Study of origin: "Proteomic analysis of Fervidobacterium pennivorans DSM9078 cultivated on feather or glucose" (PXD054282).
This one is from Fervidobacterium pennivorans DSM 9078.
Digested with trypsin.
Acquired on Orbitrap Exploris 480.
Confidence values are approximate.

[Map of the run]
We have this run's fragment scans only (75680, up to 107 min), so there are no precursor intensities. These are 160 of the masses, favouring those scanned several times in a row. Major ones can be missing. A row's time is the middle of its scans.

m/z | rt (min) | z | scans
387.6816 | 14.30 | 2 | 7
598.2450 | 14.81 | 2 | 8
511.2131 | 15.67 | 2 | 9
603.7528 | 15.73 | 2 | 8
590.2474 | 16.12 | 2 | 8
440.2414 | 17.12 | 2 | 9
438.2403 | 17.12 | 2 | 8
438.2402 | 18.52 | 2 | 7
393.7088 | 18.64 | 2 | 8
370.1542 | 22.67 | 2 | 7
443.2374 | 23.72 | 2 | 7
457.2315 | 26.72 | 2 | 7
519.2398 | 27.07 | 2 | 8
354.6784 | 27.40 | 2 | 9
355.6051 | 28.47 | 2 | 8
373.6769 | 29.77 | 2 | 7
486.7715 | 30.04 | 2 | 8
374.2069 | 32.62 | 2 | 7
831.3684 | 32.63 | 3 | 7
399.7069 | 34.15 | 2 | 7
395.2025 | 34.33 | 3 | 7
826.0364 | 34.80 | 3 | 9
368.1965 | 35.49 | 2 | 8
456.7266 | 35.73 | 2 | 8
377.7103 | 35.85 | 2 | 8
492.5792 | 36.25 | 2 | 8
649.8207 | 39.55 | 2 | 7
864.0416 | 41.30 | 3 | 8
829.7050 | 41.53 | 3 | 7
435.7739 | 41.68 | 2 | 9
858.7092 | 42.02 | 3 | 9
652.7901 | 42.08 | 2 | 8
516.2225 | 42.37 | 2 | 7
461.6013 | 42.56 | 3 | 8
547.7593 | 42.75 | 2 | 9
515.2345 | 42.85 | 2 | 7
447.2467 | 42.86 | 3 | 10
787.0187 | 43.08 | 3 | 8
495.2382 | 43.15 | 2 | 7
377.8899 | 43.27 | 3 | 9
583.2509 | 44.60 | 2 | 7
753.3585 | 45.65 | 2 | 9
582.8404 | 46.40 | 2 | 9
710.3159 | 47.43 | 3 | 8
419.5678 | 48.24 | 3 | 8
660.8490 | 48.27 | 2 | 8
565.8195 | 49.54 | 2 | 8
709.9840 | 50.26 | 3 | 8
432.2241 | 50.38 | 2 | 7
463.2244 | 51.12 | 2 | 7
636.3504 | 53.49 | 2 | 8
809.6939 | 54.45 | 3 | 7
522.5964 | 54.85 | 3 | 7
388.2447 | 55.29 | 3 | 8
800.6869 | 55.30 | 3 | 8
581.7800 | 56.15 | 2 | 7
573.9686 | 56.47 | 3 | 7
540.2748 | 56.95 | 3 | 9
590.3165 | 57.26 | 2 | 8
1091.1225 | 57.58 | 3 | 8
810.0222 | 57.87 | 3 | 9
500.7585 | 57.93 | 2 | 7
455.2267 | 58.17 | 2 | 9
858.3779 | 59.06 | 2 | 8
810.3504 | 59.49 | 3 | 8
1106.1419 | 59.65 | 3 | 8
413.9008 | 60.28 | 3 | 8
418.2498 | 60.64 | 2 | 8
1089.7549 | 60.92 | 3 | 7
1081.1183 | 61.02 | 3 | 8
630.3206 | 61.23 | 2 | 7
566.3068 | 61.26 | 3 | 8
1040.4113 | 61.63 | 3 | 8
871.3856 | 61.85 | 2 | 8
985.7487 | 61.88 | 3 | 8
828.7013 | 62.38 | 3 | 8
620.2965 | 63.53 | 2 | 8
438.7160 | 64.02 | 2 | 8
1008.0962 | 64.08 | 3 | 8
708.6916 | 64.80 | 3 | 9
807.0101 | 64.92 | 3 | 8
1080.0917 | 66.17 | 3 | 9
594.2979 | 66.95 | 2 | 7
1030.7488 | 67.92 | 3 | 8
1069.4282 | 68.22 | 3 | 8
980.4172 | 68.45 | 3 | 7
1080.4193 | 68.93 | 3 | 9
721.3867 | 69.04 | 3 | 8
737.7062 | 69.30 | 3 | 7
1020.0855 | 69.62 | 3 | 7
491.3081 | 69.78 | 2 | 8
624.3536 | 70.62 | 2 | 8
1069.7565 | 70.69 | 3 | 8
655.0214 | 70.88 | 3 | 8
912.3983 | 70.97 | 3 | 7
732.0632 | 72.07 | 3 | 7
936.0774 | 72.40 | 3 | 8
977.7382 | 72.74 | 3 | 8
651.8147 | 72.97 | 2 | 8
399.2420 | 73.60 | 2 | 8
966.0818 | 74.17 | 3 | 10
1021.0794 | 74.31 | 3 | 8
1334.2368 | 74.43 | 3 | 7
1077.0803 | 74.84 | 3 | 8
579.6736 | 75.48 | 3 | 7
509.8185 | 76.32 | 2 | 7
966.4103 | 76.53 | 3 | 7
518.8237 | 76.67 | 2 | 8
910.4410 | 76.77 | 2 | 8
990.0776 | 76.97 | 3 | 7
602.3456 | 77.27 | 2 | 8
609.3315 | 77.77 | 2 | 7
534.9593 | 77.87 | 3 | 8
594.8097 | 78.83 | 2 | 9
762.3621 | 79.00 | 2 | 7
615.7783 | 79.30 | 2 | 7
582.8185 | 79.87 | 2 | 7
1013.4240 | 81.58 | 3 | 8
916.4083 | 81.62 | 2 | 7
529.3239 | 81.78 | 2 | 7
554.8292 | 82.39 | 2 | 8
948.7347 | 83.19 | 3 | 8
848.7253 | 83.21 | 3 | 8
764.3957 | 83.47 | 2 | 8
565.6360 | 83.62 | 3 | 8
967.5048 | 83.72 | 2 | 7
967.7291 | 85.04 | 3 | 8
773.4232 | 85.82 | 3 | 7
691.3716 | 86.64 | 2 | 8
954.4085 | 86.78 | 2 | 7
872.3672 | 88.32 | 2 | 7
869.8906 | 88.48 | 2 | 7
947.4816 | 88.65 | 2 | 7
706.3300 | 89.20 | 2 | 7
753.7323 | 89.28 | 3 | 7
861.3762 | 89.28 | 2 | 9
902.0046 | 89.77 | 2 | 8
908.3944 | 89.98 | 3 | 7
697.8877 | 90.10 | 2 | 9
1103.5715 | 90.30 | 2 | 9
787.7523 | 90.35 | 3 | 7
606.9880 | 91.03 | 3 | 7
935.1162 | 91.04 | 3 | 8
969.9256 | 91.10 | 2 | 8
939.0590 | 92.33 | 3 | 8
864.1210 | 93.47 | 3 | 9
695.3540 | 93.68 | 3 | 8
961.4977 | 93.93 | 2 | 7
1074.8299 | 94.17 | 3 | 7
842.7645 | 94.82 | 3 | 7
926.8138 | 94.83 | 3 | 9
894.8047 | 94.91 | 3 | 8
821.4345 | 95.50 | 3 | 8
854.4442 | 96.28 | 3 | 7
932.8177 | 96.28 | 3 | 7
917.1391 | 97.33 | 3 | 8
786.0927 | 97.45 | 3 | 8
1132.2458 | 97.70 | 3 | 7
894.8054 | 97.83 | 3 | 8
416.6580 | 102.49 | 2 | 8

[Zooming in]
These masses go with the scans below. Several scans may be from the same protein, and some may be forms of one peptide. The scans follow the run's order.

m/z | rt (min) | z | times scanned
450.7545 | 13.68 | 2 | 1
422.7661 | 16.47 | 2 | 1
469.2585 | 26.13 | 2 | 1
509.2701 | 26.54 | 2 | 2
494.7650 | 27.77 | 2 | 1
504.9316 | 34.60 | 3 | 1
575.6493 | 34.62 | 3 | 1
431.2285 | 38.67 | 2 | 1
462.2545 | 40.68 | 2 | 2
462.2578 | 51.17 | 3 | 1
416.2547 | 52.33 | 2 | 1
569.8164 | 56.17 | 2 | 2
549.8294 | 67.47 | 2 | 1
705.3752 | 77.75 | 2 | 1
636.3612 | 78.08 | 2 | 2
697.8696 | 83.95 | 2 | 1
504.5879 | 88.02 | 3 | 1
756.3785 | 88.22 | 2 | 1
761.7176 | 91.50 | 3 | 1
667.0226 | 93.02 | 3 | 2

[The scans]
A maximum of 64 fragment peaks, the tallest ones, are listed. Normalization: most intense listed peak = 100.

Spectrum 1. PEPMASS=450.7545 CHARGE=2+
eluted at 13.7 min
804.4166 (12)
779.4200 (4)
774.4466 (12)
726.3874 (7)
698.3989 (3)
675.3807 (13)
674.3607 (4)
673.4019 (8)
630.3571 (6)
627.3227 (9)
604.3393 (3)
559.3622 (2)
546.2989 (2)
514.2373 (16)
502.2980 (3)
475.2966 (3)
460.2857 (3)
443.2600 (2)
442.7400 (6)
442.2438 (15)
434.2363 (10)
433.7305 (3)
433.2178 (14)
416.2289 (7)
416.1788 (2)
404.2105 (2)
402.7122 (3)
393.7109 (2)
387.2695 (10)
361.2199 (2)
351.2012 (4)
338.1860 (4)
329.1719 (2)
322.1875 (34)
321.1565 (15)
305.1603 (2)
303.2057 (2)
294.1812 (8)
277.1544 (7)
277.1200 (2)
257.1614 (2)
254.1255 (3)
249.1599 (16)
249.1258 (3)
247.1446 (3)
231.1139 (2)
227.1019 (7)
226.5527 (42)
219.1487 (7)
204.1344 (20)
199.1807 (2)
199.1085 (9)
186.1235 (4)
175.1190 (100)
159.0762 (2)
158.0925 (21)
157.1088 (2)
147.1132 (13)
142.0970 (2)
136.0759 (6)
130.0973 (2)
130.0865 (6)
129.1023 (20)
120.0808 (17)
Best match: NRQDIVR, 0.98
Explained peaks:
mz,ion
157.1088,y1-18
158.0925,y1-17
175.1190,y1
254.1255,b2-17
257.1614,y2-17
305.1603,b5-18^2
387.2695,y3
442.2438,prec-17^2
502.2980,y4
514.2373,b4
627.3227,b5
630.3571,y5
698.3989,a6
726.3874,b6

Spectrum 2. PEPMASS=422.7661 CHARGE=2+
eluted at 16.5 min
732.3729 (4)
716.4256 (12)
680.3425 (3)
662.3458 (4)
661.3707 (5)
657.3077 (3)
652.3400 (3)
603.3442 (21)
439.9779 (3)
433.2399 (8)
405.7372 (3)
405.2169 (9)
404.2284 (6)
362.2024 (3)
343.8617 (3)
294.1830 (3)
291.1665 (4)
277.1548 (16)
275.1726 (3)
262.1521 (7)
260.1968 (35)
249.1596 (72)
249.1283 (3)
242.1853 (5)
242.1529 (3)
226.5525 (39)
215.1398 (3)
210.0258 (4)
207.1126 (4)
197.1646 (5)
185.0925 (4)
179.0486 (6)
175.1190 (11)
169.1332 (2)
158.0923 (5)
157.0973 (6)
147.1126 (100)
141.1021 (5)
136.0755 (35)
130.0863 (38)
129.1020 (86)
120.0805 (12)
Best match: KLGIAAGSK, 0.99
Explained peaks:
mz,ion
129.1020,y1-18
130.0863,y1-17
147.1126,y1
242.1853,b2
291.1665,y3
362.2024,y4
433.2399,y5
603.3442,y7
716.4256,y8

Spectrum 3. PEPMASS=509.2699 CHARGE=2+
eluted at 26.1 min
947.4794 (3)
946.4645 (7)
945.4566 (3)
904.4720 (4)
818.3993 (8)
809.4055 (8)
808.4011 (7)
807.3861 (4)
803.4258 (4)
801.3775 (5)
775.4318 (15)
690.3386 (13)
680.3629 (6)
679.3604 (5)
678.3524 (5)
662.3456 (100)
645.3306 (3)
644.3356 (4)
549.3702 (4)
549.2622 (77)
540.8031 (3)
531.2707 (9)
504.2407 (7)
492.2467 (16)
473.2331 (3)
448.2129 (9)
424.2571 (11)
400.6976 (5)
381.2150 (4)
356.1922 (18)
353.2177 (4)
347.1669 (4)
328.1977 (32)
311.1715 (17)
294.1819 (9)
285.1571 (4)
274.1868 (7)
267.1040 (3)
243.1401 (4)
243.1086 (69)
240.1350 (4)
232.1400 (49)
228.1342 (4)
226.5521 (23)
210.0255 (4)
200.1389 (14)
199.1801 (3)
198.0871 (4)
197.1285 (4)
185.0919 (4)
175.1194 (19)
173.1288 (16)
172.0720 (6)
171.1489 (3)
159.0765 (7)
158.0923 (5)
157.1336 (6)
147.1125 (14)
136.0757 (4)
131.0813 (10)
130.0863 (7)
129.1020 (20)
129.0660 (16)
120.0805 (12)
Best match: AGNIITTDGR, 0.99
Explained peaks:
mz,ion
129.0660,b2
158.0923,y1-17
172.0720,int. GN
175.1194,y1
200.1389,int. NI-28
228.1342,int. NI
232.1400,y2
243.1086,b3
285.1571,int. GNI
328.1977,a4
347.1669,y3
356.1922,b4
448.2129,y4
549.2622,y5
644.3356,y6-18
662.3456,y6
775.4318,y7

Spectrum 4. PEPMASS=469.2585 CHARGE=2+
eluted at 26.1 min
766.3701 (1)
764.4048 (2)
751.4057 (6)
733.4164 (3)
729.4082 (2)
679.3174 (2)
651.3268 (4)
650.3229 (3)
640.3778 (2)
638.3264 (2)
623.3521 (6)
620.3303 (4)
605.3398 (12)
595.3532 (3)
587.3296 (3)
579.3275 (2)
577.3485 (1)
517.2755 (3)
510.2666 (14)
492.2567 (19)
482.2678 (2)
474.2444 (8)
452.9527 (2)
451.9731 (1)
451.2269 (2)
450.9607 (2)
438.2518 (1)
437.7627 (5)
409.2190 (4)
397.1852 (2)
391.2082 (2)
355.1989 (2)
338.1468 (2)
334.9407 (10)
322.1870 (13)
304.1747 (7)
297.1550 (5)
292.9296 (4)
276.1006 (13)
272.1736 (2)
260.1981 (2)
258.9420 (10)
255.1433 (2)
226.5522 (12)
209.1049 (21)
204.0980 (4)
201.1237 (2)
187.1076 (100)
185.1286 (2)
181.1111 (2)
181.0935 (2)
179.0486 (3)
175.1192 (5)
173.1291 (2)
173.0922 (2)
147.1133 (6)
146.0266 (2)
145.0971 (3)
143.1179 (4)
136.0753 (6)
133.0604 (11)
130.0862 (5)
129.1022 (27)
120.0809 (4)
Best match: HAISTIQPA, 0.99
Explained peaks:
mz,ion
173.1291,int. IS-28
181.1111,a2
185.1286,int. AI
187.1076,y2
201.1237,int. IS
209.1049,b2
297.1550,y3-18
304.1747,b3-18
322.1870,b3
391.2082,b4-18
409.2190,b4
482.2678,a5
492.2567,b5-18
510.2666,b5
595.3532,a6
605.3398,b6-18
623.3521,b6
729.4082,y7
751.4057,b7

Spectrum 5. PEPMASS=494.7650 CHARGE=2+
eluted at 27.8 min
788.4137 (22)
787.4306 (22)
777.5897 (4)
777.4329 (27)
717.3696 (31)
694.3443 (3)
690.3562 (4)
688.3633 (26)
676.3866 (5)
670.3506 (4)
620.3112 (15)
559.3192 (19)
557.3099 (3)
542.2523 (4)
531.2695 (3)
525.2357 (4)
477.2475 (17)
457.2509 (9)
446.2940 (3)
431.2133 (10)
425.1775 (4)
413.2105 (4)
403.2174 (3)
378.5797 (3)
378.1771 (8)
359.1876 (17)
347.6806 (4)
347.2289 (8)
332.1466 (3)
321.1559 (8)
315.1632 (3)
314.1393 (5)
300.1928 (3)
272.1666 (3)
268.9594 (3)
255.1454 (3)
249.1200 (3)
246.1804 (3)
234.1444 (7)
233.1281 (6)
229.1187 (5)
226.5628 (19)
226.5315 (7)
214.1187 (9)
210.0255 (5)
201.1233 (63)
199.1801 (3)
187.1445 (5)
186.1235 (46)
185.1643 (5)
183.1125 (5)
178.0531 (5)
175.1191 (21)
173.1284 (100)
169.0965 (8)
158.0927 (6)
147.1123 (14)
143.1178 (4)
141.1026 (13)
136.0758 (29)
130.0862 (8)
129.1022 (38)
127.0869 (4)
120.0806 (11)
Best match: SIAPYANPR, 0.99
Explained peaks:
mz,ion
136.0758,immonium Y
141.1026,int. AP-28
158.0927,y1-17
169.0965,int. AP
173.1284,a2
175.1191,y1
183.1125,b2-18
201.1233,b2
255.1454,y2-17
272.1666,y2
359.1876,y6^2
457.2509,y4
620.3112,y5
717.3696,b7
788.4137,y7

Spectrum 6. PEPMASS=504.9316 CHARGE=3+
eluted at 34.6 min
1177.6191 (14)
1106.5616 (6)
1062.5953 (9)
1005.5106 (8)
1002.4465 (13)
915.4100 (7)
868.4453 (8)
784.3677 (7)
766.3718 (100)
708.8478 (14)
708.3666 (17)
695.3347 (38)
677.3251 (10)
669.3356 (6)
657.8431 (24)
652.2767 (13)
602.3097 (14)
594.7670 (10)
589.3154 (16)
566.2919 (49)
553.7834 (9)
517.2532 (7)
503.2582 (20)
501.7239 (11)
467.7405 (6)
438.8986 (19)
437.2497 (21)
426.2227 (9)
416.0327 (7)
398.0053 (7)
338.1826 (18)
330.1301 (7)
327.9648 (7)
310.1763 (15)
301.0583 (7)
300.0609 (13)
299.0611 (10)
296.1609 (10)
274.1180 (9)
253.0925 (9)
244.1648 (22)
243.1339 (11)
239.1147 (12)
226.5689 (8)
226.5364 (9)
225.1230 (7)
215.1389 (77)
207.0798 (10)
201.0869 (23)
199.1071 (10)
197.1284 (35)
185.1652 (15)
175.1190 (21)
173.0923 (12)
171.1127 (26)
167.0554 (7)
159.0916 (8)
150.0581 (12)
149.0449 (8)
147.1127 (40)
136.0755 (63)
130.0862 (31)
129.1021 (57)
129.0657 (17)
Best match: PTHDIDRPTVAYK, 0.99
Explained peaks:
mz,ion
129.1021,y1-18
130.0862,y1-17
136.0755,immonium Y
147.1127,y1
171.1127,a2
199.1071,b2
310.1763,y2
438.8986,y11^3
517.2532,b9^2
589.3154,y10^2
602.3097,b11^2
657.8431,y11^2
708.3666,y12^2
1062.5953,y9
1177.6191,y10

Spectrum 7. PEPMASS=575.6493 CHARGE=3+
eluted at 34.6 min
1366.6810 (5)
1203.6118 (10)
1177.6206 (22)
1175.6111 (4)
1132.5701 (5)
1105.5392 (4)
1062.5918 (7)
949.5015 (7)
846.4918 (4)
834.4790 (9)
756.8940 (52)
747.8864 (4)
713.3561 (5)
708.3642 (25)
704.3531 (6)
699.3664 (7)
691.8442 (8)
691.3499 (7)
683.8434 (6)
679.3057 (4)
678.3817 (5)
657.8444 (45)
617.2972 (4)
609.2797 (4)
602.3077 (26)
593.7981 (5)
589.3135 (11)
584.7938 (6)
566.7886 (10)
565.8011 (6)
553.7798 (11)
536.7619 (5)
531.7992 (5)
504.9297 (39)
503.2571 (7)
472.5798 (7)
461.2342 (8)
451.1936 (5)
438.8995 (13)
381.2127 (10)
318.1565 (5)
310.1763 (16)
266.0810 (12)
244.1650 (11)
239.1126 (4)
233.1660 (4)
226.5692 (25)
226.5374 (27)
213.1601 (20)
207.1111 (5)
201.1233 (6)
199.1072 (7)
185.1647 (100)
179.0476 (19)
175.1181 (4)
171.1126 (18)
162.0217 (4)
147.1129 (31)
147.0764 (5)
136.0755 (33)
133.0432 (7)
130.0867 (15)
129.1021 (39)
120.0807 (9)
Against scan 6, the neutral mass is about 212.15 Da heavier. Recurring here: scan 6's y1, y2, y9, y10, y10^2, y11^2 and y12^2.
Best match: VIPTHDIDRPTVAYK, 0.99
Explained peaks:
mz,ion
129.1021,y1-18
130.0867,y1-17
136.0755,immonium Y
147.0764,y2-17^2
147.1129,y1
171.1126,int. VA
185.1647,a2
199.1072,int. PT
201.1233,int. TV
213.1601,b2
239.1126,int. TH
310.1763,y2
381.2127,y3
451.1936,int. PTHD
472.5798,y12^3
504.9297,y13^3
531.7992,y9^2
589.3135,y10^2
657.8444,y11^2
678.3817,y6
679.3057,int. PTHDID
699.3664,y12-18^2
708.3642,y12^2
747.8864,y13-18^2
756.8940,y13^2
834.4790,y7
949.5015,y8
1062.5918,y9
1177.6206,y10

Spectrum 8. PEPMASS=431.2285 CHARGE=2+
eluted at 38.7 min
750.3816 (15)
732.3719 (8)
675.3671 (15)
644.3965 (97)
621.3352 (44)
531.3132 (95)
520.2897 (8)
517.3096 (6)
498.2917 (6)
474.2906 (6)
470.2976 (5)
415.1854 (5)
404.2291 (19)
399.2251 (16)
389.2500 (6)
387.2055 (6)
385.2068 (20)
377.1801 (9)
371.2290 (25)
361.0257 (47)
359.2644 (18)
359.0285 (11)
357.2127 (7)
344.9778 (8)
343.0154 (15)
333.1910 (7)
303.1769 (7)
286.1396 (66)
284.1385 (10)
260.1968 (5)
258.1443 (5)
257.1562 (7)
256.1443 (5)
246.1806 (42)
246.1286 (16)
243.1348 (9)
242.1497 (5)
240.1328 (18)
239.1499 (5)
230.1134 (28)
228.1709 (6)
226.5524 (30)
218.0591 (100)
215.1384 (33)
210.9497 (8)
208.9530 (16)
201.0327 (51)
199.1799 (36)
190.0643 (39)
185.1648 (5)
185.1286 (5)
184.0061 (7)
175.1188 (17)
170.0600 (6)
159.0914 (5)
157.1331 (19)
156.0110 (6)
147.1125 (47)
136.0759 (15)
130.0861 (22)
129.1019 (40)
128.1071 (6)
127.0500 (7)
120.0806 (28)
Best match: GC[+57.0215]IGDIVK, 0.99
Explained peaks:
mz,ion
129.1019,y1-18
130.0861,y1-17
147.1125,y1
190.0643,a2
218.0591,b2
228.1709,y2-18
246.1806,y2
257.1562,y5-18^2
286.1396,int. IGD
359.2644,y3
385.2068,int. GDIV
399.2251,int. IGDI
474.2906,y4
531.3132,y5
644.3965,y6

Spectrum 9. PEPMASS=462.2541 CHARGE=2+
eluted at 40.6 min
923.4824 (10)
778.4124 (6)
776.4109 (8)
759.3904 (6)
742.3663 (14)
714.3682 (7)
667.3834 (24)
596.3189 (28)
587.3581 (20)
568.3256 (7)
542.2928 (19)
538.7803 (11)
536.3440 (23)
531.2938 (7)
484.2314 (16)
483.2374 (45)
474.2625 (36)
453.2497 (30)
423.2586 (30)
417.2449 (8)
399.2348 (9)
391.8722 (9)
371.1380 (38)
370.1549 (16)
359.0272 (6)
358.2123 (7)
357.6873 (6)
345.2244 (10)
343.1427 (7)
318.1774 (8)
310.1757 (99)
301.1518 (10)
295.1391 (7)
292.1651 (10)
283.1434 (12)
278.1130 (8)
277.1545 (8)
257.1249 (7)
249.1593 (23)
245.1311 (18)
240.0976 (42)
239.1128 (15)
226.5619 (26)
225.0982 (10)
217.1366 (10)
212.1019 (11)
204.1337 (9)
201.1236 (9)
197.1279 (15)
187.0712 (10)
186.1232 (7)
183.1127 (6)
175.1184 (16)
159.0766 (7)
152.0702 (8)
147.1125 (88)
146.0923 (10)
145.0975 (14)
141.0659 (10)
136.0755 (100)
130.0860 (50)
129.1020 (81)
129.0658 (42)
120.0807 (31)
Best match: QQMLIYK, 0.99
Explained peaks:
mz,ion
129.1020,y1-18
130.0860,y1-17
136.0755,immonium Y
147.1125,y1
217.1366,int. ML-28
239.1128,b2-18
240.0976,b2-17
245.1311,int. ML
249.1593,int. IY-28
257.1249,b2
277.1545,int. IY
292.1651,y2-18
310.1757,y2
358.2123,int. MLI
370.1549,b3-18
371.1380,b3-17
423.2586,y3
453.2497,prec-18^2
483.2374,b4-18
536.3440,y4
596.3189,b5-18
667.3834,y5
759.3904,b6-18
778.4124,y6-17

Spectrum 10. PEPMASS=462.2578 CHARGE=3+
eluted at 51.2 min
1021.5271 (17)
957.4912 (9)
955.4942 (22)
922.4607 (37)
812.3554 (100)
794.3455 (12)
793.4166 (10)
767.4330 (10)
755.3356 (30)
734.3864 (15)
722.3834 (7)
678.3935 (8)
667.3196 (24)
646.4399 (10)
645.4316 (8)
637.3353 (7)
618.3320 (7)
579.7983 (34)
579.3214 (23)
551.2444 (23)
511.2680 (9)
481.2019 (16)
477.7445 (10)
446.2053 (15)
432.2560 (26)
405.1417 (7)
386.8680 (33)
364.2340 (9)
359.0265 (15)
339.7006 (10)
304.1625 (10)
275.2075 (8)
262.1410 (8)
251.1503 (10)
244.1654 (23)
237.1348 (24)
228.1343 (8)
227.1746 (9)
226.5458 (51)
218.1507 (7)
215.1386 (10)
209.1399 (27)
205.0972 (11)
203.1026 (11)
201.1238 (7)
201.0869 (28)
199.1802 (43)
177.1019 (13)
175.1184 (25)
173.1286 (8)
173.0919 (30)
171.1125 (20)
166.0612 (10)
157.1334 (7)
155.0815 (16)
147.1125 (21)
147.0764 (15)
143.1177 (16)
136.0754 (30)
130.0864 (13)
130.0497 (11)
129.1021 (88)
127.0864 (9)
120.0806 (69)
Best match: IIHVEDVFKER, 0.99
Explained peaks:
mz,ion
120.0806,immonium F
175.1184,y1
199.1802,a2
227.1746,b2
304.1625,y2
339.7006,y5^2
364.2340,b3
386.8680,y9^3
432.2560,y3
481.2019,int. HVED
511.2680,y8^2
579.3214,y4
579.7983,y9^2
678.3935,y5
793.4166,y6
922.4607,y7
1021.5271,y8

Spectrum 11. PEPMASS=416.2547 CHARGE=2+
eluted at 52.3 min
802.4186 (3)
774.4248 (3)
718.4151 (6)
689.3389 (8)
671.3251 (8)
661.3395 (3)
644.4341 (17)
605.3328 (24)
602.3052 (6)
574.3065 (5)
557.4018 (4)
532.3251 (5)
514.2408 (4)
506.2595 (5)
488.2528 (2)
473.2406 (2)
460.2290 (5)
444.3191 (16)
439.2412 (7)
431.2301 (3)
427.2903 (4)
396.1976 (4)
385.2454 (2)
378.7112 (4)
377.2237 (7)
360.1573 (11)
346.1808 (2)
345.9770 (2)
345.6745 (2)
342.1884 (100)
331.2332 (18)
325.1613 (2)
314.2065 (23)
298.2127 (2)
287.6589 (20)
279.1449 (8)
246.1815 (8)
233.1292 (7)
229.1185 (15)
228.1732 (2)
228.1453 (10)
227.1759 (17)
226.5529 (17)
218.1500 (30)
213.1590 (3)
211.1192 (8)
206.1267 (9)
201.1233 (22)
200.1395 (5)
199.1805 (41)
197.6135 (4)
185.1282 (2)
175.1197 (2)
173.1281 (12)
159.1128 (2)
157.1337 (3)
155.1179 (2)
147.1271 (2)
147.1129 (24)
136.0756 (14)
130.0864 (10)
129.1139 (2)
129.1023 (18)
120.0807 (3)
Best match: LIVEMVK, 0.99
Explained peaks:
mz,ion
129.1023,y1-18
130.0864,y1-17
147.1129,y1
199.1805,a2
227.1759,b2
246.1815,y2
360.1573,int. VEM
377.2237,y3
473.2406,int. IVEM
488.2528,y4-18
506.2595,y4
605.3328,y5
718.4151,y6

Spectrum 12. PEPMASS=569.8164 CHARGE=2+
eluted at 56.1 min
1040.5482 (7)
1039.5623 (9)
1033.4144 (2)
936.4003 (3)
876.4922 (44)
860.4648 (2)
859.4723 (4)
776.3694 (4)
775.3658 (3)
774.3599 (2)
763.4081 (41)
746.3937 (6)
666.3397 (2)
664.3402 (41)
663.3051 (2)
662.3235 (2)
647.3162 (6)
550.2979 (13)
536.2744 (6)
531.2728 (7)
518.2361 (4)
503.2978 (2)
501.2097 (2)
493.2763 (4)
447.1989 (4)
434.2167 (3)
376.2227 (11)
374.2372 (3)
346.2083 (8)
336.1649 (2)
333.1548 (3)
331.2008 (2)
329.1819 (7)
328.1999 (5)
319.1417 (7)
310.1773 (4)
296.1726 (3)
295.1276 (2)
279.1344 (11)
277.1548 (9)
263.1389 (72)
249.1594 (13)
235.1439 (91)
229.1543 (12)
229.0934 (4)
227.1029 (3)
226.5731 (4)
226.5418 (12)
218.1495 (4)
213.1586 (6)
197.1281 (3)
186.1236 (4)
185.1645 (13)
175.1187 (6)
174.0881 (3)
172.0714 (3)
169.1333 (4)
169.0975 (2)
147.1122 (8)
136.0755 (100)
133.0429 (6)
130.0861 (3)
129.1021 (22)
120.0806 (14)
Best match: VYLVNGFQAK, 0.99
Explained peaks:
mz,ion
120.0806,immonium F
129.1021,y1-18
130.0861,y1-17
136.0755,immonium Y
147.1122,y1
172.0714,int. NG
185.1645,int. LV-28
213.1586,int. LV
218.1495,y2
235.1439,a2
249.1594,int. YL-28
263.1389,b2
277.1548,int. YL
319.1417,int. NGF
328.1999,y3-18
329.1819,y3-17
333.1548,int. GFQ
346.2083,y3
376.2227,b3
447.1989,int. NGFQ
493.2763,y4
550.2979,y5
647.3162,y6-17
664.3402,y6
763.4081,y7
859.4723,y8-17
876.4922,y8
1039.5623,y9

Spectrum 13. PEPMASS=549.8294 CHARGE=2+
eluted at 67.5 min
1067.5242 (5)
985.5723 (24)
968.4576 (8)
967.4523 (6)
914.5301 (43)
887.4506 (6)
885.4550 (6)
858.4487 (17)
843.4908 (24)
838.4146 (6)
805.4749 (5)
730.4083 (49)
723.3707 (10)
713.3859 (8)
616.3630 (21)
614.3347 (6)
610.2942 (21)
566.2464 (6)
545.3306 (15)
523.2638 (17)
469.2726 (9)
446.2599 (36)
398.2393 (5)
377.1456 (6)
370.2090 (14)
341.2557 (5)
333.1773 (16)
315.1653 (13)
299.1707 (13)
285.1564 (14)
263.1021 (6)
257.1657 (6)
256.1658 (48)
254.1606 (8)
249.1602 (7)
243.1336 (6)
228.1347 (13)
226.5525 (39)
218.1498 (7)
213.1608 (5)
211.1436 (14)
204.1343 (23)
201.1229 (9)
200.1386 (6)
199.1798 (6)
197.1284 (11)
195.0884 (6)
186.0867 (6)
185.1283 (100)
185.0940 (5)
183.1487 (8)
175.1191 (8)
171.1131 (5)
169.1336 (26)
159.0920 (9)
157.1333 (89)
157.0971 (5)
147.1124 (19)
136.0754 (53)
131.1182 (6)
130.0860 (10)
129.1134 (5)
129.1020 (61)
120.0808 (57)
Best match: LAALNAVLEGK, 0.99
Explained peaks:
mz,ion
129.1020,y1-18
130.0860,y1-17
147.1124,y1
157.1333,a2
171.1131,int. AV
185.1283,b2
186.0867,int. NA
200.1386,int. LN-28
204.1343,y2
213.1608,int. VL
228.1347,int. LN
243.1336,int. LE
256.1658,b3
285.1564,int. NAV
299.1707,int. ALN
315.1653,y3-18
333.1773,y3
370.2090,int. AALN
398.2393,int. LNAV
446.2599,y4
545.3306,y5
616.3630,y6
713.3859,y7-17
730.4083,y7
843.4908,y8
914.5301,y9
985.5723,y10

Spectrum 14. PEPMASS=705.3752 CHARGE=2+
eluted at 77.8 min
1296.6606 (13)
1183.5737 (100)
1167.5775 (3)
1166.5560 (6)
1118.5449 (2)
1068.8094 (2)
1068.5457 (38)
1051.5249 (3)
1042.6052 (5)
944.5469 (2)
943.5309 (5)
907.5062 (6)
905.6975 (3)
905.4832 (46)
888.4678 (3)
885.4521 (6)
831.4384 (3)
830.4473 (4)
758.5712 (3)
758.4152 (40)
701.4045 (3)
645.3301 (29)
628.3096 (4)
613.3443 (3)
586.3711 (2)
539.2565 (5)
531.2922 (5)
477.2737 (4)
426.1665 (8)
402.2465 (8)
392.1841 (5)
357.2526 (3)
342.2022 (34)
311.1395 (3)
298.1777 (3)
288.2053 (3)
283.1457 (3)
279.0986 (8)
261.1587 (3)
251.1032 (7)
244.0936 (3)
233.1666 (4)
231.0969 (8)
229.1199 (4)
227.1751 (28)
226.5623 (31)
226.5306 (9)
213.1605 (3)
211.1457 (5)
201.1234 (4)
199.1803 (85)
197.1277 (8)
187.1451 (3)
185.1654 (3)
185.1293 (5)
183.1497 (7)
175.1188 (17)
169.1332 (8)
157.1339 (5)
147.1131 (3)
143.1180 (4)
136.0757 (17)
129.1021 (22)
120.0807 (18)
Best match: IIDYFINENLR, 0.99
Explained peaks:
mz,ion
120.0807,immonium F
136.0757,immonium Y
175.1188,y1
199.1803,a2
201.1234,int. ID-28
227.1751,b2
229.1199,int. ID
233.1666,int. FI-28
244.0936,int. NE
251.1032,int. DY-28
261.1587,int. FI
279.0986,int. DY
283.1457,int. YF-28
288.2053,y2
311.1395,int. YF
342.2022,b3
392.1841,int. IDY
402.2465,y3
426.1665,int. DYF
531.2922,y4
628.3096,y5-17
645.3301,y5
758.4152,y6
905.4832,y7
1051.5249,y8-17
1068.5457,y8
1166.5560,y9-17
1183.5737,y9
1296.6606,y10

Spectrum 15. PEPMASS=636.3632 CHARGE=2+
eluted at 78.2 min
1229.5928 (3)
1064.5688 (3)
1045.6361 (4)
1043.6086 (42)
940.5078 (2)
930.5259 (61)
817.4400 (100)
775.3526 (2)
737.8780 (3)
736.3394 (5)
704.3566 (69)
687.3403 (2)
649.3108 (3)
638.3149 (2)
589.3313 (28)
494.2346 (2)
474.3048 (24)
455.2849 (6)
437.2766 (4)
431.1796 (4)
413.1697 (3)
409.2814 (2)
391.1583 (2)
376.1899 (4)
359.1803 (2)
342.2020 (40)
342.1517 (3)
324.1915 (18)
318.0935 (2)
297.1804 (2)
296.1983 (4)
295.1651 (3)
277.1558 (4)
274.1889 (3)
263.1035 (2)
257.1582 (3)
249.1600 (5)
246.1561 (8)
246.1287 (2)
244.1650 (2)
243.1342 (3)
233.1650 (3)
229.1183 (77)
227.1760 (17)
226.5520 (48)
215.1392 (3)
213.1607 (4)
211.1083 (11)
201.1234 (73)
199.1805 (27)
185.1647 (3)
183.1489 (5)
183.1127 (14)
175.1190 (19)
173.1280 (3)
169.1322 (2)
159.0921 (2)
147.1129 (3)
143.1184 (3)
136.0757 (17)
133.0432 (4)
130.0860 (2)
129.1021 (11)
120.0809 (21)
Best match: EVLLIDDSIVR, 0.99
Explained peaks:
mz,ion
175.1190,y1
185.1647,int. VL-28
199.1805,int. LL-28
201.1234,a2
211.1083,b2-18
213.1607,int. VL
227.1760,int. LL
229.1183,b2
257.1582,y2-17
274.1889,y2
295.1651,y5^2
318.0935,int. DDS
324.1915,b3-18
342.2020,b3
431.1796,int. IDDS
437.2766,b4-18
455.2849,b4
474.3048,y4
589.3313,y5
704.3566,y6
817.4400,y7
930.5259,y8
1043.6086,y9

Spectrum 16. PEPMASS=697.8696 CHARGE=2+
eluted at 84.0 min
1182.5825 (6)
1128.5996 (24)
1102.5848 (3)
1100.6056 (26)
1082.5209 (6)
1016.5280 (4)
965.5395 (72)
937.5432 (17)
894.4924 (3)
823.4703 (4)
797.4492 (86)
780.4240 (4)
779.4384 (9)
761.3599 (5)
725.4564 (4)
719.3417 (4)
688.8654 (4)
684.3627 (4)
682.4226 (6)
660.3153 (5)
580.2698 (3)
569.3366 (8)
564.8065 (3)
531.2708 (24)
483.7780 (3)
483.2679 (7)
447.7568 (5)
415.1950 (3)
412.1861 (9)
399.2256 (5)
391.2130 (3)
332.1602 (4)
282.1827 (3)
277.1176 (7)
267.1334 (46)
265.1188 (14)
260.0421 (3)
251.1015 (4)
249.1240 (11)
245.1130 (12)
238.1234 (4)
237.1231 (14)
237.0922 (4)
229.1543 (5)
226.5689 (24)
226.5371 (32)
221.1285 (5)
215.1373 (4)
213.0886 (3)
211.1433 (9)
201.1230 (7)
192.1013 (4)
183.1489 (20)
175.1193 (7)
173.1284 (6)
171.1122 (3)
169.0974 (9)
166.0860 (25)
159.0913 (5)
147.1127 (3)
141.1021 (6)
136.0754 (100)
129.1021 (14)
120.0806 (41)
Best match: LGRLELDPAYTF, 0.99
Explained peaks:
mz,ion
120.0806,immonium F
136.0754,immonium Y
141.1021,int. PA-28
166.0860,y1
169.0974,int. PA
171.1122,b2
213.0886,int. DP
237.1231,int. YT-28
249.1240,y2-18
265.1188,int. YT
267.1334,y2
332.1602,int. PAY
399.2256,b7^2
412.1861,y3-18
447.7568,b8^2
483.2679,b9^2
564.8065,b10^2
569.3366,b5
580.2698,y5-18
682.4226,b6
688.8654,prec-18^2
779.4384,b7-18
780.4240,b7-17
797.4492,b7
894.4924,b8
937.5432,a9
965.5395,b9
1100.6056,a10
1128.5996,b10

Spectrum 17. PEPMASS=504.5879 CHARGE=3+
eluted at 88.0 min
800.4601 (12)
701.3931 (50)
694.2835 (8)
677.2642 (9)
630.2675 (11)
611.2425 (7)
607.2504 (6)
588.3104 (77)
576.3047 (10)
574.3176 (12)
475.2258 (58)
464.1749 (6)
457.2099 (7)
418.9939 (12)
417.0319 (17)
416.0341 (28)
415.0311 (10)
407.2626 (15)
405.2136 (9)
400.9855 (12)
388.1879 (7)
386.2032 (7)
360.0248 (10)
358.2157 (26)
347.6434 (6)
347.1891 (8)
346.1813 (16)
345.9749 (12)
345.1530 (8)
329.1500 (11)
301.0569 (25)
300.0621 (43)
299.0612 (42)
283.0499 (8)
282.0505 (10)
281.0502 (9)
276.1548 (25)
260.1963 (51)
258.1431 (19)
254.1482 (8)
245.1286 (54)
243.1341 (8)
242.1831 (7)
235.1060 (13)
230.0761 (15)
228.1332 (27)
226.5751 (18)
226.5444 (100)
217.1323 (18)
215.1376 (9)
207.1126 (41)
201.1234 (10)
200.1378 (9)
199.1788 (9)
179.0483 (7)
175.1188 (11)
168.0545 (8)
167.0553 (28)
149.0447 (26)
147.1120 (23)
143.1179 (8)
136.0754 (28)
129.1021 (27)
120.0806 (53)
Best match: SFDNFTVLLENGR, 0.99
Explained peaks:
mz,ion
120.0806,immonium F
175.1188,y1
207.1126,a2
235.1060,b2
346.1813,y3
457.2099,y4-18
464.1749,b4
475.2258,y4
588.3104,y5
611.2425,b5
694.2835,b6-18
701.3931,y6
800.4601,y7

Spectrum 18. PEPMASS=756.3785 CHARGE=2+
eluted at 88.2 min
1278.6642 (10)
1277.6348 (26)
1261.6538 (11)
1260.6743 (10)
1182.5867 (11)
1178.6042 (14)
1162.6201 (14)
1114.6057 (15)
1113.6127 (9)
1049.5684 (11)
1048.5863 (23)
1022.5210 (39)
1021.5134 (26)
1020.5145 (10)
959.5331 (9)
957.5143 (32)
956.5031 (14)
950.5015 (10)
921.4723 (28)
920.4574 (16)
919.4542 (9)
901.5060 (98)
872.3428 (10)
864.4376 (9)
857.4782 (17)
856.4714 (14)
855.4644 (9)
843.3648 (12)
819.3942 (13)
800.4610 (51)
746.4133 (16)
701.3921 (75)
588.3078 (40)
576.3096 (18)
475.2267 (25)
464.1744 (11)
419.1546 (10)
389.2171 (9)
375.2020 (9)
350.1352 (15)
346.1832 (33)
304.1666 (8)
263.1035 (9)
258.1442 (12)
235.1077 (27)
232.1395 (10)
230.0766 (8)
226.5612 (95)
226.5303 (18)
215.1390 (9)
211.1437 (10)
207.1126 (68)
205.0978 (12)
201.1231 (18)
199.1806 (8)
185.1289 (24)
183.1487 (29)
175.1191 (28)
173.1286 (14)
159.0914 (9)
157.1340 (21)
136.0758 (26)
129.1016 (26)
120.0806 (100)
Same neutral mass as scan 17, at another charge and at about the same time. The peaks in common include scan 17's b2, b4, y1, y3, y4, y5, y6 and y7.
Best match: SFDNFTVLLENGR, 0.99
Explained peaks:
mz,ion
120.0806,immonium F
173.1286,int. TV-28
175.1191,y1
201.1231,int. TV
207.1126,a2
230.0766,int. DN
232.1395,y2
235.1077,b2
263.1035,int. FD
346.1832,y3
350.1352,b3
464.1744,b4
475.2267,y4
588.3078,y5
701.3921,y6
800.4610,y7
901.5060,y8
1020.5145,b9-17
1048.5863,y9
1162.6201,y10
1277.6348,y11

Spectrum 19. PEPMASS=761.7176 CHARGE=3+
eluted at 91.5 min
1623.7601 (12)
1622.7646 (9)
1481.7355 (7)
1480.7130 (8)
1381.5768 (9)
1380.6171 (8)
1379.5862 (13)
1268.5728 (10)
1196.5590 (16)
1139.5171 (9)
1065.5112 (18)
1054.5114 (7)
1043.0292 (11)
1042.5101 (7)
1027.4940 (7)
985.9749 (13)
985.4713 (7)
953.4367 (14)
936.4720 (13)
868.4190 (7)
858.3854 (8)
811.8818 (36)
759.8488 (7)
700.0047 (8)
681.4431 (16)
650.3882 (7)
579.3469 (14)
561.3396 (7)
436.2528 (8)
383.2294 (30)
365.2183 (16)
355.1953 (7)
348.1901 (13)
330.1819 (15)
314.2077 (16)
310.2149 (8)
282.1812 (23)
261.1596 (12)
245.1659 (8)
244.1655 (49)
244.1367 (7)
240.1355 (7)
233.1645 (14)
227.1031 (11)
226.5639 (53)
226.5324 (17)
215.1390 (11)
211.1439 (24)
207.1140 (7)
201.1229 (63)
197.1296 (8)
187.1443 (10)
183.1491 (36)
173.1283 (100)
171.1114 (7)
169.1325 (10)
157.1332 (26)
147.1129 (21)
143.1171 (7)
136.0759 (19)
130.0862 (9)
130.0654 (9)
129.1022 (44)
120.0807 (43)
Best match: TVLFSIPEKEWC[+57.0215]SFDSLPK, 0.99
Explained peaks:
mz,ion
120.0807,immonium F
129.1022,y1-18
130.0862,y1-17
147.1129,y1
173.1283,a2
201.1229,b2
244.1655,y2
314.2077,b3
330.1819,int. LFS-18
348.1901,int. LFS
355.1953,int. PEK
811.8818,y13^2
868.4190,y14^2
953.4367,y8
985.4713,y16^2
985.9749,y16^2 isotope
1139.5171,y9
1268.5728,y10
1622.7646,y13
1623.7601,y13 isotope

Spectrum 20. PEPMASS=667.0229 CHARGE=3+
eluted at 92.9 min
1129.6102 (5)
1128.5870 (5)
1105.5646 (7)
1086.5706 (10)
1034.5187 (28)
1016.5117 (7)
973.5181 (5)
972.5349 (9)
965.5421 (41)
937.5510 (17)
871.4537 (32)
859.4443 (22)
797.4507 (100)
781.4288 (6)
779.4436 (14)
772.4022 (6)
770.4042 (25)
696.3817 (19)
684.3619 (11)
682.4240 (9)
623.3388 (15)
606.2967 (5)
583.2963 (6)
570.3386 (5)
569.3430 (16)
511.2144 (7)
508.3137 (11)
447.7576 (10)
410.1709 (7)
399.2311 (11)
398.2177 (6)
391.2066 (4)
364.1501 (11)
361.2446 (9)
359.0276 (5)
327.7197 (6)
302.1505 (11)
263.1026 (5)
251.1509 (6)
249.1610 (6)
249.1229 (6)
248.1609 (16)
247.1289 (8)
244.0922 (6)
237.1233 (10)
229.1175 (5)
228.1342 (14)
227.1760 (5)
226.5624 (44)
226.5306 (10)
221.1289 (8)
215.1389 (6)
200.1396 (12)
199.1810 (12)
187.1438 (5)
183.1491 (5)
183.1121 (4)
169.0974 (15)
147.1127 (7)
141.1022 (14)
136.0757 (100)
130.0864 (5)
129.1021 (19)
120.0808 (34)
Against scan 16, this peptide measures about 604.32 Da heavier. Shared peaks include scan 16's b5, b6, b7, b7^2, b8^2 and b9. Shifted by that mass: that scan's y1 to 770.4042 (y6 here), y2 to 871.4537 (y7 here).
Best match: LGRLELDPAYTFDFITK, 0.99
Explained peaks:
mz,ion
120.0808,immonium F
129.1021,y1-18
130.0864,y1-17
136.0757,immonium Y
141.1022,int. PA-28
147.1127,y1
169.0974,int. PA
187.1438,int. IT-28
215.1389,int. IT
221.1289,int. TF-28
229.1175,int. LD
248.1609,y2
249.1229,int. TF
263.1026,int. FD
361.2446,y3
364.1501,int. TFD
399.2311,b7^2
410.1709,int. FDF
447.7576,b8^2
508.3137,y4
569.3430,b5
623.3388,y5
682.4240,b6
770.4042,y6
779.4436,b7-18
797.4507,b7
871.4537,y7
937.5510,a9
965.5421,b9
1016.5117,y8-18
1034.5187,y8
1105.5646,y9

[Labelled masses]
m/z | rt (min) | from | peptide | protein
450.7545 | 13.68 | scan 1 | NRQDIVR | purF
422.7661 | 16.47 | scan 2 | KLGIAAGSK | mnmA
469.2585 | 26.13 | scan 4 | HAISTIQPA | hfq
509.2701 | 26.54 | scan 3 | AGNIITTDGR | mnmA
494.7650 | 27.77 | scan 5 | SIAPYANPR | purF
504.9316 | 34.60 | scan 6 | PTHDIDRPTVAYK | DUF7033 domain-containing protein (H9U9S9)
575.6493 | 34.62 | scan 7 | VIPTHDIDRPTVAYK | DUF7033 domain-containing protein (H9U9S9)
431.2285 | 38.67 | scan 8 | GC[+57.0215]IGDIVK | DUF7033 domain-containing protein (H9U9S9)
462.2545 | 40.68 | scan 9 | QQMLIYK | hfq
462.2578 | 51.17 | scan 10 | IIHVEDVFKER | mnmA
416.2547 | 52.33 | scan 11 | LIVEMVK | purF
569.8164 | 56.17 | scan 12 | VYLVNGFQAK | hfq
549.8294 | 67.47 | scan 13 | LAALNAVLEGK | purF
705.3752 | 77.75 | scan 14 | IIDYFINENLR | mnmA
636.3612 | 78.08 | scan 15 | EVLLIDDSIVR | purF
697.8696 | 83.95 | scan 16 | LGRLELDPAYTF | DUF7033 domain-containing protein (H9U9S9)
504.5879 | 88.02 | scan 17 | SFDNFTVLLENGR | hfq
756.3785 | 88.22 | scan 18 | SFDNFTVLLENGR | hfq
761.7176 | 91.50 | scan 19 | TVLFSIPEKEWC[+57.0215]SFDSLPK | DUF7033 domain-containing protein (H9U9S9)
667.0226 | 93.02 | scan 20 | LGRLELDPAYTFDFITK | DUF7033 domain-containing protein (H9U9S9)

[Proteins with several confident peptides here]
- Scans 1, 5, 11, 13 and 15: 5 peptides of Amidophosphoribosyltransferase (purF, H9UES0). These scans cover residues 129-137, 311-317, 320-341 and 347-353 of its 435 residues.
- Scans 2, 3, 10 and 14: 4 peptides of tRNA-specific 2-thiouridylase MnmA (mnmA, H9UEZ9). These scans cover residues 81-102, 224-233 and 250-258 of its 362 residues.
- Scans 4, 9, 12, 17 and 18: 4 peptides of RNA-binding protein Hfq (hfq, H9UAF6). These scans cover residues 25-34 and 39-67 of its 97 residues.
- Scans 6, 7, 8, 16, 19 and 20: 6 peptides of DUF7033 domain-containing protein (Ferpe_0111, H9U9S9). These scans cover residues 57-75, 194-208, 217-224 and 239-255 of its 467 residues.